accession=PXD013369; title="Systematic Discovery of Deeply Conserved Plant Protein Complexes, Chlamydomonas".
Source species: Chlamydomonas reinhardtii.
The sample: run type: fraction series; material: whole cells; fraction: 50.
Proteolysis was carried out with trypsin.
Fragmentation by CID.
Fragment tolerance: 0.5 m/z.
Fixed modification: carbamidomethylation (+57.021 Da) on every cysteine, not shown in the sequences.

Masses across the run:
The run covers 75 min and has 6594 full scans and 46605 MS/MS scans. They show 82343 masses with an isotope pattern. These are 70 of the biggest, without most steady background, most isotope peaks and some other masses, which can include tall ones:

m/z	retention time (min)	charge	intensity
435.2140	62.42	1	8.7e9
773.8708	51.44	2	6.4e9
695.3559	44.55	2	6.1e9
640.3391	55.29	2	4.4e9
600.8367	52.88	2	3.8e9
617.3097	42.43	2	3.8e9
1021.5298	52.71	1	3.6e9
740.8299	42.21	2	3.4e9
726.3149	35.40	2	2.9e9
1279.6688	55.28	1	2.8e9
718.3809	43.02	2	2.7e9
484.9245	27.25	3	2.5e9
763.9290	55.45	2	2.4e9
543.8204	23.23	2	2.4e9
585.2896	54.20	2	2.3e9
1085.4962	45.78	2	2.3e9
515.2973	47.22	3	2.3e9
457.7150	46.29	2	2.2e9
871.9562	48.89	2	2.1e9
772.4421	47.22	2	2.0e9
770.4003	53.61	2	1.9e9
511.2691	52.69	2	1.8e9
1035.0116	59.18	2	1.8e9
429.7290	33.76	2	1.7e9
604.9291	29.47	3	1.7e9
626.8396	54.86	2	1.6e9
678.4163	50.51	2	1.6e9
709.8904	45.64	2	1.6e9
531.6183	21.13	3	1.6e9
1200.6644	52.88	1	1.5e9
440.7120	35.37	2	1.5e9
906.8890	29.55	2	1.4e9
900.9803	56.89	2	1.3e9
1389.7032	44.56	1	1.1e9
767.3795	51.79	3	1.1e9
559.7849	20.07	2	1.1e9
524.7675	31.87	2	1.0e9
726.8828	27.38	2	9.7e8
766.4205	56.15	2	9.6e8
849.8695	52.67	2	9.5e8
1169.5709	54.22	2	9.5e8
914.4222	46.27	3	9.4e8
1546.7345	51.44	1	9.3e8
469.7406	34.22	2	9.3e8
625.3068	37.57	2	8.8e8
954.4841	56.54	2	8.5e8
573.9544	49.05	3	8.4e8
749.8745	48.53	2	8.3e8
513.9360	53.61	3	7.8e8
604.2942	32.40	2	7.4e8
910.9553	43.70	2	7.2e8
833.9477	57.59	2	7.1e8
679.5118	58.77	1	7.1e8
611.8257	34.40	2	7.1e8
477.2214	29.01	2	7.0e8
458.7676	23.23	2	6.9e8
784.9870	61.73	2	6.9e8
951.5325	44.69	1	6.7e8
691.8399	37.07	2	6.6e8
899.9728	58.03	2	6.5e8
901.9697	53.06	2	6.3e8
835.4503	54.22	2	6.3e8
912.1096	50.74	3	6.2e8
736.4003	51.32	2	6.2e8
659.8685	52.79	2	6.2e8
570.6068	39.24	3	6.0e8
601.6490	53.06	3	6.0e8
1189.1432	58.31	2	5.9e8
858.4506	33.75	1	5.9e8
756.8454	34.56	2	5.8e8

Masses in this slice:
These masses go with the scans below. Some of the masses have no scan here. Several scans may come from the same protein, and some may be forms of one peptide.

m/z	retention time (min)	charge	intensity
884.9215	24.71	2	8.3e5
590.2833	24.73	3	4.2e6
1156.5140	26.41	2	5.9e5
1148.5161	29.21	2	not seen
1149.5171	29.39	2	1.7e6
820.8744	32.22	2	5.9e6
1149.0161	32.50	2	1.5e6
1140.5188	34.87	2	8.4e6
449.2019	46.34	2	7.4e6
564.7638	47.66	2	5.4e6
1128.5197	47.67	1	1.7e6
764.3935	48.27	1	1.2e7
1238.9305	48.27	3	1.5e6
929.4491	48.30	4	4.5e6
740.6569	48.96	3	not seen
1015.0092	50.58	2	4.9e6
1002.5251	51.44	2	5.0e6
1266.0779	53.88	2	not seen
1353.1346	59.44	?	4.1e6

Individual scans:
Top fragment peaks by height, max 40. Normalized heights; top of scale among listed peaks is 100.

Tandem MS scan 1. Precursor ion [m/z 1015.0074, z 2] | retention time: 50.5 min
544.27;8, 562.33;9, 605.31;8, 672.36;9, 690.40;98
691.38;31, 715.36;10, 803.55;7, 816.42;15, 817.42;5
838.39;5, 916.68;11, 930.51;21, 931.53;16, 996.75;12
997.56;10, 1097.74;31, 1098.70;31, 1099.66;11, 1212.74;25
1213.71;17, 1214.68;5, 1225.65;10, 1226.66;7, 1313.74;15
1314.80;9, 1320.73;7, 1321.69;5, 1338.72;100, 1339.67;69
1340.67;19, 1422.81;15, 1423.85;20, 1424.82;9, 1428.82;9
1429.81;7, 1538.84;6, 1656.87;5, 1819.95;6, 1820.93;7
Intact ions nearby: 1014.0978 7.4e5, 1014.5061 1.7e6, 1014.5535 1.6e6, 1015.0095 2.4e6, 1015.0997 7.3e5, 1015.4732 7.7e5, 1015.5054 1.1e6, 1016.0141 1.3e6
What each peak is: y6 690.40 | y7 803.55 | y8 916.68 | y11 1212.74 | y12 1313.74 | y13 1428.82 | y15 1656.87 | y16 1819.95 | b6 715.36 | b7 816.42 | b11 1225.65 | b12 1338.72 | y6-H2O 672.36 | y10-NH3 1098.70 | b12-H2O 1320.73 | y6 iso1 691.38 | b7 iso1 817.42 | y10-NH3 iso1 1099.66 | y11 iso1 1213.71 | b11 iso1 1226.66 | y12 iso1 1314.80 | b12 iso1 1339.67 | y13 iso1 1429.81 | y16 iso1 1820.93
Leading candidate: AHYDLDTPAQLLPPSFDK with an M+1 precursor
Match confidence: 0.90
Could also be: n/a

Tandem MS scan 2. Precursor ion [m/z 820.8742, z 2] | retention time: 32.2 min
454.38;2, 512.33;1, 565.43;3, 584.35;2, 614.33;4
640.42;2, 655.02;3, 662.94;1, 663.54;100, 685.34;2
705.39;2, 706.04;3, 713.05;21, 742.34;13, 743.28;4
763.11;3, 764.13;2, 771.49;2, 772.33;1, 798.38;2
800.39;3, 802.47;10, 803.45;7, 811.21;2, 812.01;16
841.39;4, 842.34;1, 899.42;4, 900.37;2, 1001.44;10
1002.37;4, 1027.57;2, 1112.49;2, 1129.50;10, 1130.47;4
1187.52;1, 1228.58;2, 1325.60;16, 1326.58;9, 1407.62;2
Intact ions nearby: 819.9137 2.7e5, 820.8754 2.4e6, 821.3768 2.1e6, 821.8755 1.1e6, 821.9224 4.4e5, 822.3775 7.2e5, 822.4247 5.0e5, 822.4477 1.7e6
What each peak is: y5 614.33 | y6 685.34 | y7 742.34 | y8 841.39 | y9 1001.44 | y10 1129.50 | y10++ 565.43 | y11 1228.58 | y12 1325.60 | y12++ 663.54 | y13++ 713.05 | b5 512.33 | b6 640.42 | b7 800.39 | b8 899.42 | b10 1027.57 | b11 1187.52 | y10-NH3 1112.49 | parent-H2O++ 812.01 | y7 iso1 743.28 | y8 iso1 842.34 | b8 iso1 900.37 | y9 iso1 1002.37 | y10 iso1 1130.47 | y12 iso1 1326.58
Leading candidate: TDVPVQCVGACGYSK
Match confidence: 0.99
Could also be: n/a

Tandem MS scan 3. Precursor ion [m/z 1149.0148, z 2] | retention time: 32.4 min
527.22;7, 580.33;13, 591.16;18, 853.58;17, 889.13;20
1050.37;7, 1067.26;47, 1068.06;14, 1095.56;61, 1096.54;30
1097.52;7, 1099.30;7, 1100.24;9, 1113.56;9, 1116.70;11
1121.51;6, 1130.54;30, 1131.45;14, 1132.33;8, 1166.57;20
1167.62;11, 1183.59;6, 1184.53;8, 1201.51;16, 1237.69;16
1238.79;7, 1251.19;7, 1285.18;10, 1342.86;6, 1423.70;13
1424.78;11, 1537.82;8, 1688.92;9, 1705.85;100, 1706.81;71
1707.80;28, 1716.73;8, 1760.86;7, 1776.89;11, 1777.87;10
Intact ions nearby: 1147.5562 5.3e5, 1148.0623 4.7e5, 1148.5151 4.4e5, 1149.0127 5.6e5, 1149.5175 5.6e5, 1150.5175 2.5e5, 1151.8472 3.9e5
What each peak is: y6 580.33 | y11 1095.56 | y12 1166.57 | y13 1237.69 | y15 1423.70 | y16 1537.82 | y18 1705.85 | y18++ 853.58 | y19 1776.89 | y19++ 889.13 | b6 591.16 | b12 1130.54 | b13 1201.51 | b18 1716.73 | b13-H2O 1183.59 | b13-NH3 1184.53 | y11 iso1 1096.54 | b12 iso1 1131.45 | y12 iso1 1167.62 | y13 iso1 1238.79 | y15 iso1 1424.78 | y18 iso1 1706.81 | y19 iso1 1777.87
Leading candidate: M[Oxidation]DDAAAPANGEAAPMDATPAPAPK with an M+1 precursor
Match confidence: 0.90
Could also be: n/a

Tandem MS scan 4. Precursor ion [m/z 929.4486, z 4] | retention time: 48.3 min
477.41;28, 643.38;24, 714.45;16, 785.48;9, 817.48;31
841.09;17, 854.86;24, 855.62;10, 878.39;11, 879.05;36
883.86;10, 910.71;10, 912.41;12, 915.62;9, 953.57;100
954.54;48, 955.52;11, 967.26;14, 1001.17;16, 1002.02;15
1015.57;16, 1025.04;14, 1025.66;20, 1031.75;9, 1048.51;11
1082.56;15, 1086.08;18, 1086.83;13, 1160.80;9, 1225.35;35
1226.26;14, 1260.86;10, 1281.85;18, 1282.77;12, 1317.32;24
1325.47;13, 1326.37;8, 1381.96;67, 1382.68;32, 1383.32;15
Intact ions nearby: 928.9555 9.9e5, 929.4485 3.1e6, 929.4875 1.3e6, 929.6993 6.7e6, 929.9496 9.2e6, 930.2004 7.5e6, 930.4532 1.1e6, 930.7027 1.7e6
What each peak is: y7 643.38 | y8 714.45 | y9 785.48 | y11 953.57 | y11++ 477.41 | y12 1082.56 | b16++ 910.71 | b17++ 967.26 | b18++ 1031.75 | b20++ 1160.80 | b21++ 1225.35 | b21+++ 817.48 | b22++ 1281.85 | b22+++ 854.86 | b23++ 1317.32 | b24++ 1381.96 | b28+++ 1025.04 | y11 iso1 954.54
Leading candidate: ISMNLHGLTHVEQCQAIEEEELAEPAAAPAAADAK
Match confidence: 0.90
Could also be: n/a

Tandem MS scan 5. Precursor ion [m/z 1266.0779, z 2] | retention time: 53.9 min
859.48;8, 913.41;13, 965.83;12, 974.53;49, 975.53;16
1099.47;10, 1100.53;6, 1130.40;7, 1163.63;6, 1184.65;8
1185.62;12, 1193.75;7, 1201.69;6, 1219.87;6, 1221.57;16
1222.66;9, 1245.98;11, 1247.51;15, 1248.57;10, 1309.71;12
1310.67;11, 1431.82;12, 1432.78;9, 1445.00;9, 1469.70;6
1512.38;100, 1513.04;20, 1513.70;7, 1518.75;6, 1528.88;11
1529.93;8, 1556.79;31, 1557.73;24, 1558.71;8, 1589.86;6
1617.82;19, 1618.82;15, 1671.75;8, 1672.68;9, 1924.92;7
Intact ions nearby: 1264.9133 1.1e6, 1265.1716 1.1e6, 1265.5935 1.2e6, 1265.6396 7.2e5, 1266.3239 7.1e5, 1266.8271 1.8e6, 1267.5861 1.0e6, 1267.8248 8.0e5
What each peak is: y7 913.41 | y9 1099.47 | y11 1309.71 | y12 1469.70 | y13 1556.79 | y14 1671.75 | b7 859.48 | b8 974.53 | b10 1221.57 | b12 1431.82 | b13 1518.75 | b14 1617.82 | b16 1924.92 | a14 1589.86 | b8 iso1 975.53 | y9 iso1 1100.53 | b10 iso1 1222.66 | y11 iso1 1310.67 | b12 iso1 1432.78 | y13 iso1 1557.73 | b14 iso1 1618.82 | y14 iso1 1672.68
Leading candidate: VRDFEVIDSCPLSVCFSWEGK with an M+1 precursor
Match confidence: 0.40
Could also be: another sequence or form (0.60)

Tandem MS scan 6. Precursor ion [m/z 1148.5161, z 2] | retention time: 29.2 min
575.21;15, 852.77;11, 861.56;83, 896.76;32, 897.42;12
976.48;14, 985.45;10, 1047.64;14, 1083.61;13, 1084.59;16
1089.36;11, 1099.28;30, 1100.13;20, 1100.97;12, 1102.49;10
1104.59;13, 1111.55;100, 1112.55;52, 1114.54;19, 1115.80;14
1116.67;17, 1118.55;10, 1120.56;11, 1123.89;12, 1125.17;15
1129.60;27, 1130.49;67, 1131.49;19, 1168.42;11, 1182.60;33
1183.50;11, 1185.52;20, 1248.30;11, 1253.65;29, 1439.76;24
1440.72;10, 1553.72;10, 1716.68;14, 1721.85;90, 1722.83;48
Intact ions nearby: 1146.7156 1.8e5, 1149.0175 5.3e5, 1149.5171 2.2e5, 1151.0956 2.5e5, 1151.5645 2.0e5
What each peak is: y11 1111.55 | y12 1182.60 | y13 1253.65 | y15 1439.76 | y16 1553.72 | y18 1721.85 | y18++ 861.56 | y19++ 896.76 | b6 575.21 | b12 1114.54 | b13 1185.52 | b18 1716.68 | b13-NH3 1168.42 | y11 iso1 1112.55 | y12 iso1 1183.50 | y15 iso1 1440.72 | y18 iso1 1722.83
Leading candidate: MDDAAAPANGEAAPM[Oxidation]DATPAPAPK
Match confidence: 0.90
Could also be: n/a

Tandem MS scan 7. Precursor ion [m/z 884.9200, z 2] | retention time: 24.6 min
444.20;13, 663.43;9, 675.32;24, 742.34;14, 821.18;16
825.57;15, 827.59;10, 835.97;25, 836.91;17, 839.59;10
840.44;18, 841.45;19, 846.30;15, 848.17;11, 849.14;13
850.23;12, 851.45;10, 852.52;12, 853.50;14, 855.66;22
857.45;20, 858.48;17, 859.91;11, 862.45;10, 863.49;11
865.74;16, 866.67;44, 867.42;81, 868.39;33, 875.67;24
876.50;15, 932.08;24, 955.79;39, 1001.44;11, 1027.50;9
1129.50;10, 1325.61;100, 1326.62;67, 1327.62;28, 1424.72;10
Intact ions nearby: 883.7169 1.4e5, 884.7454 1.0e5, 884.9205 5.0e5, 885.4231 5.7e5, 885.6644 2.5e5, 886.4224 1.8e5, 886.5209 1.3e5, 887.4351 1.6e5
Compared with scan 2, the neutral mass is about 128.09 Da heavier. The peaks in common include that scan's y7, y8, y9, y10, y12 and y12++. Shifted by that mass: scan 2's b8 to 1027.50 (b9 here).
What each peak is: y7 742.34 | y8 841.45 | y9 1001.44 | y10 1129.50 | y12 1325.61 | y12++ 663.43 | y13 1424.72 | y15++ 821.18 | b4 444.20 | b9 1027.50 | y12 iso1 1326.62
Leading candidate: KTDVPVQCVGACGYSK
Match confidence: 0.90
Could also be: n/a

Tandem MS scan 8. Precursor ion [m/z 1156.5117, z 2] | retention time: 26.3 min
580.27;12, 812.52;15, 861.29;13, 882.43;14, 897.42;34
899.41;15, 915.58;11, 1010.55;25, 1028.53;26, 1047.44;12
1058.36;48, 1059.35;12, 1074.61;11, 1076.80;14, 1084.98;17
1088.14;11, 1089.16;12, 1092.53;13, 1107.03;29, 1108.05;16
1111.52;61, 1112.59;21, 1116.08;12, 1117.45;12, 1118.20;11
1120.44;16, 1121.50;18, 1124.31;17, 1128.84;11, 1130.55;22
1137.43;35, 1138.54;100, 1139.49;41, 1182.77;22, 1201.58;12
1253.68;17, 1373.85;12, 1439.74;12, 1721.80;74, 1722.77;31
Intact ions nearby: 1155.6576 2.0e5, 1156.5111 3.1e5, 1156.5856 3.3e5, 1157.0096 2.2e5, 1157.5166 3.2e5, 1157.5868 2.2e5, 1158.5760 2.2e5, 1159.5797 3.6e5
Compared with scan 6, this peptide measures about 15.99 Da heavier. The peaks in common include that scan's y11, y12, y13, y15 and y18. Shifted by that mass: scan 6's b12 to 1130.55, b13 to 1201.58.
What each peak is: y6 580.27 | y11 1111.52 | y12 1182.77 | y13 1253.68 | y15 1439.74 | y18 1721.80 | y19++ 897.42 | b12 1130.55 | b13 1201.58 | y11 iso1 1112.59 | y18 iso1 1722.77
Leading candidate: M[Oxidation]DDAAAPANGEAAPM[Oxidation]DATPAPAPK
Match confidence: 0.90
Could also be: n/a

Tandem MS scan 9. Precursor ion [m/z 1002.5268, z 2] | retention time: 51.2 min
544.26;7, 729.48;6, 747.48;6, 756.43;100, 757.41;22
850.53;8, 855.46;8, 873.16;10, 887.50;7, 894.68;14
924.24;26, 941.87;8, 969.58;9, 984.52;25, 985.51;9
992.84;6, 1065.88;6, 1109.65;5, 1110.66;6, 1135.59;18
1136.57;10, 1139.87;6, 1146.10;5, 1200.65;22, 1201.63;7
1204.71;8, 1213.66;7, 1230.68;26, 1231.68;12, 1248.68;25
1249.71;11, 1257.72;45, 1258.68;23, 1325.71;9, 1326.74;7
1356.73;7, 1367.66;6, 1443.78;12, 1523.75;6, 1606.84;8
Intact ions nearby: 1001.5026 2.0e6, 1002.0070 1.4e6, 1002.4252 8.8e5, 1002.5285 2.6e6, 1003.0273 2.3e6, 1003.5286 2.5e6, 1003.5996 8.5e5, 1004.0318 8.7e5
What each peak is: y8 756.43 | y9 855.46 | y12 1200.65 | y13 1257.72 | y14 1356.73 | y15 1443.78 | y16 1606.84 | b7 747.48 | b12 1248.68 | y18-H2O++ 873.16 | b7-H2O 729.48 | b12-H2O 1230.68 | y8 iso1 757.41 | y12 iso1 1201.63 | b12 iso1 1249.71 | y13 iso1 1258.68
Leading candidate: QLGVYSVGPFTVPPGAESAK
Match confidence: 0.90
Could also be: n/a

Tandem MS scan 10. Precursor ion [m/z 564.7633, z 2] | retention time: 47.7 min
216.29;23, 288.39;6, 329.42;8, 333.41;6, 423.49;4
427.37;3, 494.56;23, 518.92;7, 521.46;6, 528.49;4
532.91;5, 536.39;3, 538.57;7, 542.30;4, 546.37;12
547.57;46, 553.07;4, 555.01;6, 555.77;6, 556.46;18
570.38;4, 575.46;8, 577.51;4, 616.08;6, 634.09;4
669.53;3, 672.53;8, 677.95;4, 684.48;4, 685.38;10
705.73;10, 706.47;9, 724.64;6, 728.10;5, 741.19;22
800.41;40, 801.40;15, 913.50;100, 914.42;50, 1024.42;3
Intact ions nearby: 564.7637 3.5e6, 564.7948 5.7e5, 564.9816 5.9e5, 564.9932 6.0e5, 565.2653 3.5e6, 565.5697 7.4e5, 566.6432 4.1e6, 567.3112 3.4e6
What each peak is: y3 423.49 | y4 570.38 | y5 685.38 | y6 800.41 | y7 913.50 | y8++ 521.46 | b2 216.29 | b3 329.42 | b6 706.47 | y8-NH3 1024.42 | b4-NH3 427.37 | b5-NH3 542.30 | y6 iso1 801.40 | y7 iso1 914.42
Leading candidate: SQLDDFFEK
Match confidence: 0.99
Could also be: n/a

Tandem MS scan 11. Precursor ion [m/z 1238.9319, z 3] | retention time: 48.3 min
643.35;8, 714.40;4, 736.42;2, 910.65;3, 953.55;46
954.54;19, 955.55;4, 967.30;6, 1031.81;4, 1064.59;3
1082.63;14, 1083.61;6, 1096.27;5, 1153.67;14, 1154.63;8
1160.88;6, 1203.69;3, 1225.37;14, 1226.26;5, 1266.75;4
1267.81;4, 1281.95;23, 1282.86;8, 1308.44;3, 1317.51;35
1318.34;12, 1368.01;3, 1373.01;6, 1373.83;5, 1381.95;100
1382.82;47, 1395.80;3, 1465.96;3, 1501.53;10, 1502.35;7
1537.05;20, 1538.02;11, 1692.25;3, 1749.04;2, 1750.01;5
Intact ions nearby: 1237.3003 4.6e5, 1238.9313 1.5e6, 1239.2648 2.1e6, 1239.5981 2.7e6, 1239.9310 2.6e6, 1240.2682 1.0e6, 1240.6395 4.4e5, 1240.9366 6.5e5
Same neutral mass as scan 4, at another charge and at about the same time. The peaks in common include scan 4's b21++, b22++, b23++, b24++, y7, y8, y11 and y12.
What each peak is: y7 643.35 | y8 714.40 | y11 953.55 | y12 1082.63 | y13 1153.67 | y14 1266.75 | y15 1395.80 | b11 1203.69 | b16++ 910.65 | b17++ 967.30 | b18++ 1031.81 | b19++ 1096.27 | b21++ 1225.37 | b22++ 1281.95 | b23++ 1317.51 | b24++ 1381.95 | b26++ 1465.96 | b28++ 1537.05 | y12-H2O 1064.59 | b7-NH3 736.42 | b27++ or y29-H2O++ 1501.53 | y11 iso1 954.54 | y12 iso1 1083.61 | y13 iso1 1154.63 | y14 iso1 1267.81
Leading candidate: ISMNLHGLTHVEQCQAIEEEELAEPAAAPAAADAK
Match confidence: 0.90
Could also be: n/a

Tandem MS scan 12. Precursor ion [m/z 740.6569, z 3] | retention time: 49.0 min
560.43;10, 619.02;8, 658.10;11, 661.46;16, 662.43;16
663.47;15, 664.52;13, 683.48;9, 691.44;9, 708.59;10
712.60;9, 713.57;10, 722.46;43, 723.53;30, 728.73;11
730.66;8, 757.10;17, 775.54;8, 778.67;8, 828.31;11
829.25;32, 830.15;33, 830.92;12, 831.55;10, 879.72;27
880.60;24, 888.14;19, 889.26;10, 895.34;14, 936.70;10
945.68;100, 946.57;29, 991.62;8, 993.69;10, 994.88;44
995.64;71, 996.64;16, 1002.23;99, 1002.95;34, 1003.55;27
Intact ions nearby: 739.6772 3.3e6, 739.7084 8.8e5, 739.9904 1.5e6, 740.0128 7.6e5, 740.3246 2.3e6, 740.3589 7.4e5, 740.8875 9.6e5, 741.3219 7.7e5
What each peak is: y5 560.43 | y10++ 619.02 | y11++ 683.48 | y12++ 757.10 | y14++ 888.14 | y15++ 945.68 | y16++ 1002.23 | y6 or b11-H2O++ 691.44 | b13++ or y13++ 830.15
Leading candidate: SQLDDFFEKECQMQAADR with an M+2 precursor
Match confidence: 0.75
Could also be: another sequence or form (0.25)

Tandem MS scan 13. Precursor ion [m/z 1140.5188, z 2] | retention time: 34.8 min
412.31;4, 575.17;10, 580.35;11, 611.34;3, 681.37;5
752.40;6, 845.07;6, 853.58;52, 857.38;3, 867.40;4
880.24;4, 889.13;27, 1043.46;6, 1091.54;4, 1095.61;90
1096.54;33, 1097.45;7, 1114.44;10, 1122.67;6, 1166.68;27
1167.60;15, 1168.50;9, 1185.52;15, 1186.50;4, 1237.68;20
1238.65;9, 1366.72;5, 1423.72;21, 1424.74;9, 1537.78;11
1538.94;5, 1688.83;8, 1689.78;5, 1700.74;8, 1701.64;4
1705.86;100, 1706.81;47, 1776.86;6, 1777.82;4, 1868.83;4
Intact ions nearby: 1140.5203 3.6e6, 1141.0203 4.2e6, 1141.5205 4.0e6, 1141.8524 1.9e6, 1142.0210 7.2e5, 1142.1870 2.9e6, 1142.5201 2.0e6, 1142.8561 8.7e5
Against scan 6, this peptide measures about 15.99 Da lighter. The peaks in common include that scan's b6, b12 and b13. Shifted by that mass: that scan's b18 to 1700.74, y11 to 1095.61, y12 to 1166.68, y13 to 1237.68, y15 to 1423.72.
What each peak is: y4 412.31 | y6 580.35 | y7 681.37 | y8 752.40 | y9 867.40 | y11 1095.61 | y12 1166.68 | y13 1237.68 | y14 1366.72 | y15 1423.72 | y16 1537.78 | y18 1705.86 | y18++ 853.58 | y19 1776.86 | y19++ 889.13 | b6 575.17 | b9 857.38 | b11 1043.46 | b12 1114.44 | b13 1185.52 | b18 1700.74 | b20 1868.83 | y18-NH3 1688.83 | y11 iso1 1096.54 | y12 iso1 1167.60 | b13 iso1 1186.50 | y13 iso1 1238.65 | y15 iso1 1424.74 | y16 iso1 1538.94 | y18-NH3 iso1 1689.78 | b18 iso1 1701.64 | y18 iso1 1706.81 | y19 iso1 1777.82
Leading candidate: MDDAAAPANGEAAPMDATPAPAPK
Match confidence: 0.99
Could also be: n/a

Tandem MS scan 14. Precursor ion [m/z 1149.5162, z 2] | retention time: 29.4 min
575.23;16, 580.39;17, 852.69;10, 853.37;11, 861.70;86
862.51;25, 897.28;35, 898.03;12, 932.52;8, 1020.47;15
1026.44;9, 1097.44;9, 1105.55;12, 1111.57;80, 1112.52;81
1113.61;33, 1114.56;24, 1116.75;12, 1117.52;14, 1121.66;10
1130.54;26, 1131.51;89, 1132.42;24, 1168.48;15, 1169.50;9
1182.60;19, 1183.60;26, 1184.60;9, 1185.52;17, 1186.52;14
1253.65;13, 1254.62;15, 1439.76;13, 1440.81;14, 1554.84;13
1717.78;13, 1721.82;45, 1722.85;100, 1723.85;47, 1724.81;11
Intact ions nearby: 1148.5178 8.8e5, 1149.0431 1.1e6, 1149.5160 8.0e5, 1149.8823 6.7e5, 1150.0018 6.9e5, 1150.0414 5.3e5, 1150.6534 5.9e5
What each peak is: y6 580.39 | y11 1111.57 | y12 1182.60 | y13 1253.65 | y15 1439.76 | y16 1554.84 | y18 1722.85 | y18++ 861.70 | b6 575.23 | b13 1186.52 | b18 1717.78 | b11-H2O 1026.44 | b12-H2O 1097.44 | b13-H2O 1168.48 | b10-H2O or y19++ 897.28 | y15 iso1 1440.81 | y18 iso1 1723.85
Leading candidate: MDDAAAPAN[Deamidated]GEAAPM[Oxidation]DATPAPAPK with an M+1 precursor
Match confidence: 0.70
Could also be: MDDAAAPANGEAAPM[Oxidation]DATPAPAPK with an M+2 precursor (0.20)

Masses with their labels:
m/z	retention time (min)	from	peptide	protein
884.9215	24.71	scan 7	KTDVPVQCVGACGYSK	Uncharacterized protein (A0A2K3CVB0)
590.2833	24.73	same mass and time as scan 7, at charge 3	KTDVPVQCVGACGYSK	Uncharacterized protein (A0A2K3CVB0)
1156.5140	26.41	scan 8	M[Oxidation]DDAAAPANGEAAPM[Oxidation]DATPAPAPK	Uncharacterized protein (A0A2K3CVB0)
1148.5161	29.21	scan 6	MDDAAAPANGEAAPM[Oxidation]DATPAPAPK	Uncharacterized protein (A0A2K3CVB0)
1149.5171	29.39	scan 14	MDDAAAPAN[Deamidated]GEAAPM[Oxidation]DATPAPAPK with an M+1 precursor (uncertain)	Uncharacterized protein (A0A2K3CVB0)
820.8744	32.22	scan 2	TDVPVQCVGACGYSK	Uncharacterized protein (A0A2K3CVB0)
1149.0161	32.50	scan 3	M[Oxidation]DDAAAPANGEAAPMDATPAPAPK with an M+1 precursor	Uncharacterized protein (A0A2K3CVB0)
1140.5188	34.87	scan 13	MDDAAAPANGEAAPMDATPAPAPK	Uncharacterized protein (A0A2K3CVB0)
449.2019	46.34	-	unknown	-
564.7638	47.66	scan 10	SQLDDFFEK	Uncharacterized protein (A0A2K3CVB0)
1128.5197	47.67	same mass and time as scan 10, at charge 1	SQLDDFFEK	Uncharacterized protein (A0A2K3CVB0)
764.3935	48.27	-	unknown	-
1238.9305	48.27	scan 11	ISMNLHGLTHVEQCQAIEEEELAEPAAAPAAADAK	Uncharacterized protein (A0A2K3CVB0)
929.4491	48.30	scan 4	ISMNLHGLTHVEQCQAIEEEELAEPAAAPAAADAK	Uncharacterized protein (A0A2K3CVB0)
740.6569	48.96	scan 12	SQLDDFFEKECQMQAADR with an M+2 precursor (uncertain)	Uncharacterized protein (A0A2K3CVB0), if the peptide is right
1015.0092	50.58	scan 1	AHYDLDTPAQLLPPSFDK with an M+1 precursor	Uncharacterized protein (A0A2K3CVB0)
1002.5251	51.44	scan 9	QLGVYSVGPFTVPPGAESAK	Uncharacterized protein (A0A2K3CVB0)
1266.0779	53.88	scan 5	VRDFEVIDSCPLSVCFSWEGK with an M+1 precursor (only a guess)	Uncharacterized protein (A0A2K3CVB0), if the peptide is right
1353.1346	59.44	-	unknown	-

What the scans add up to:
- Scans 1, 2, 3, 4, 6, 7, 8, 9, 10, 11, 13 and 14: 7 peptides of Uncharacterized protein (CHLRE_16g677000v5, A0A2K3CVB0). These scans cover residues 414-451, 456-514 and 520-544 of its 774 residues. Scans 5 and 12 may belong here too.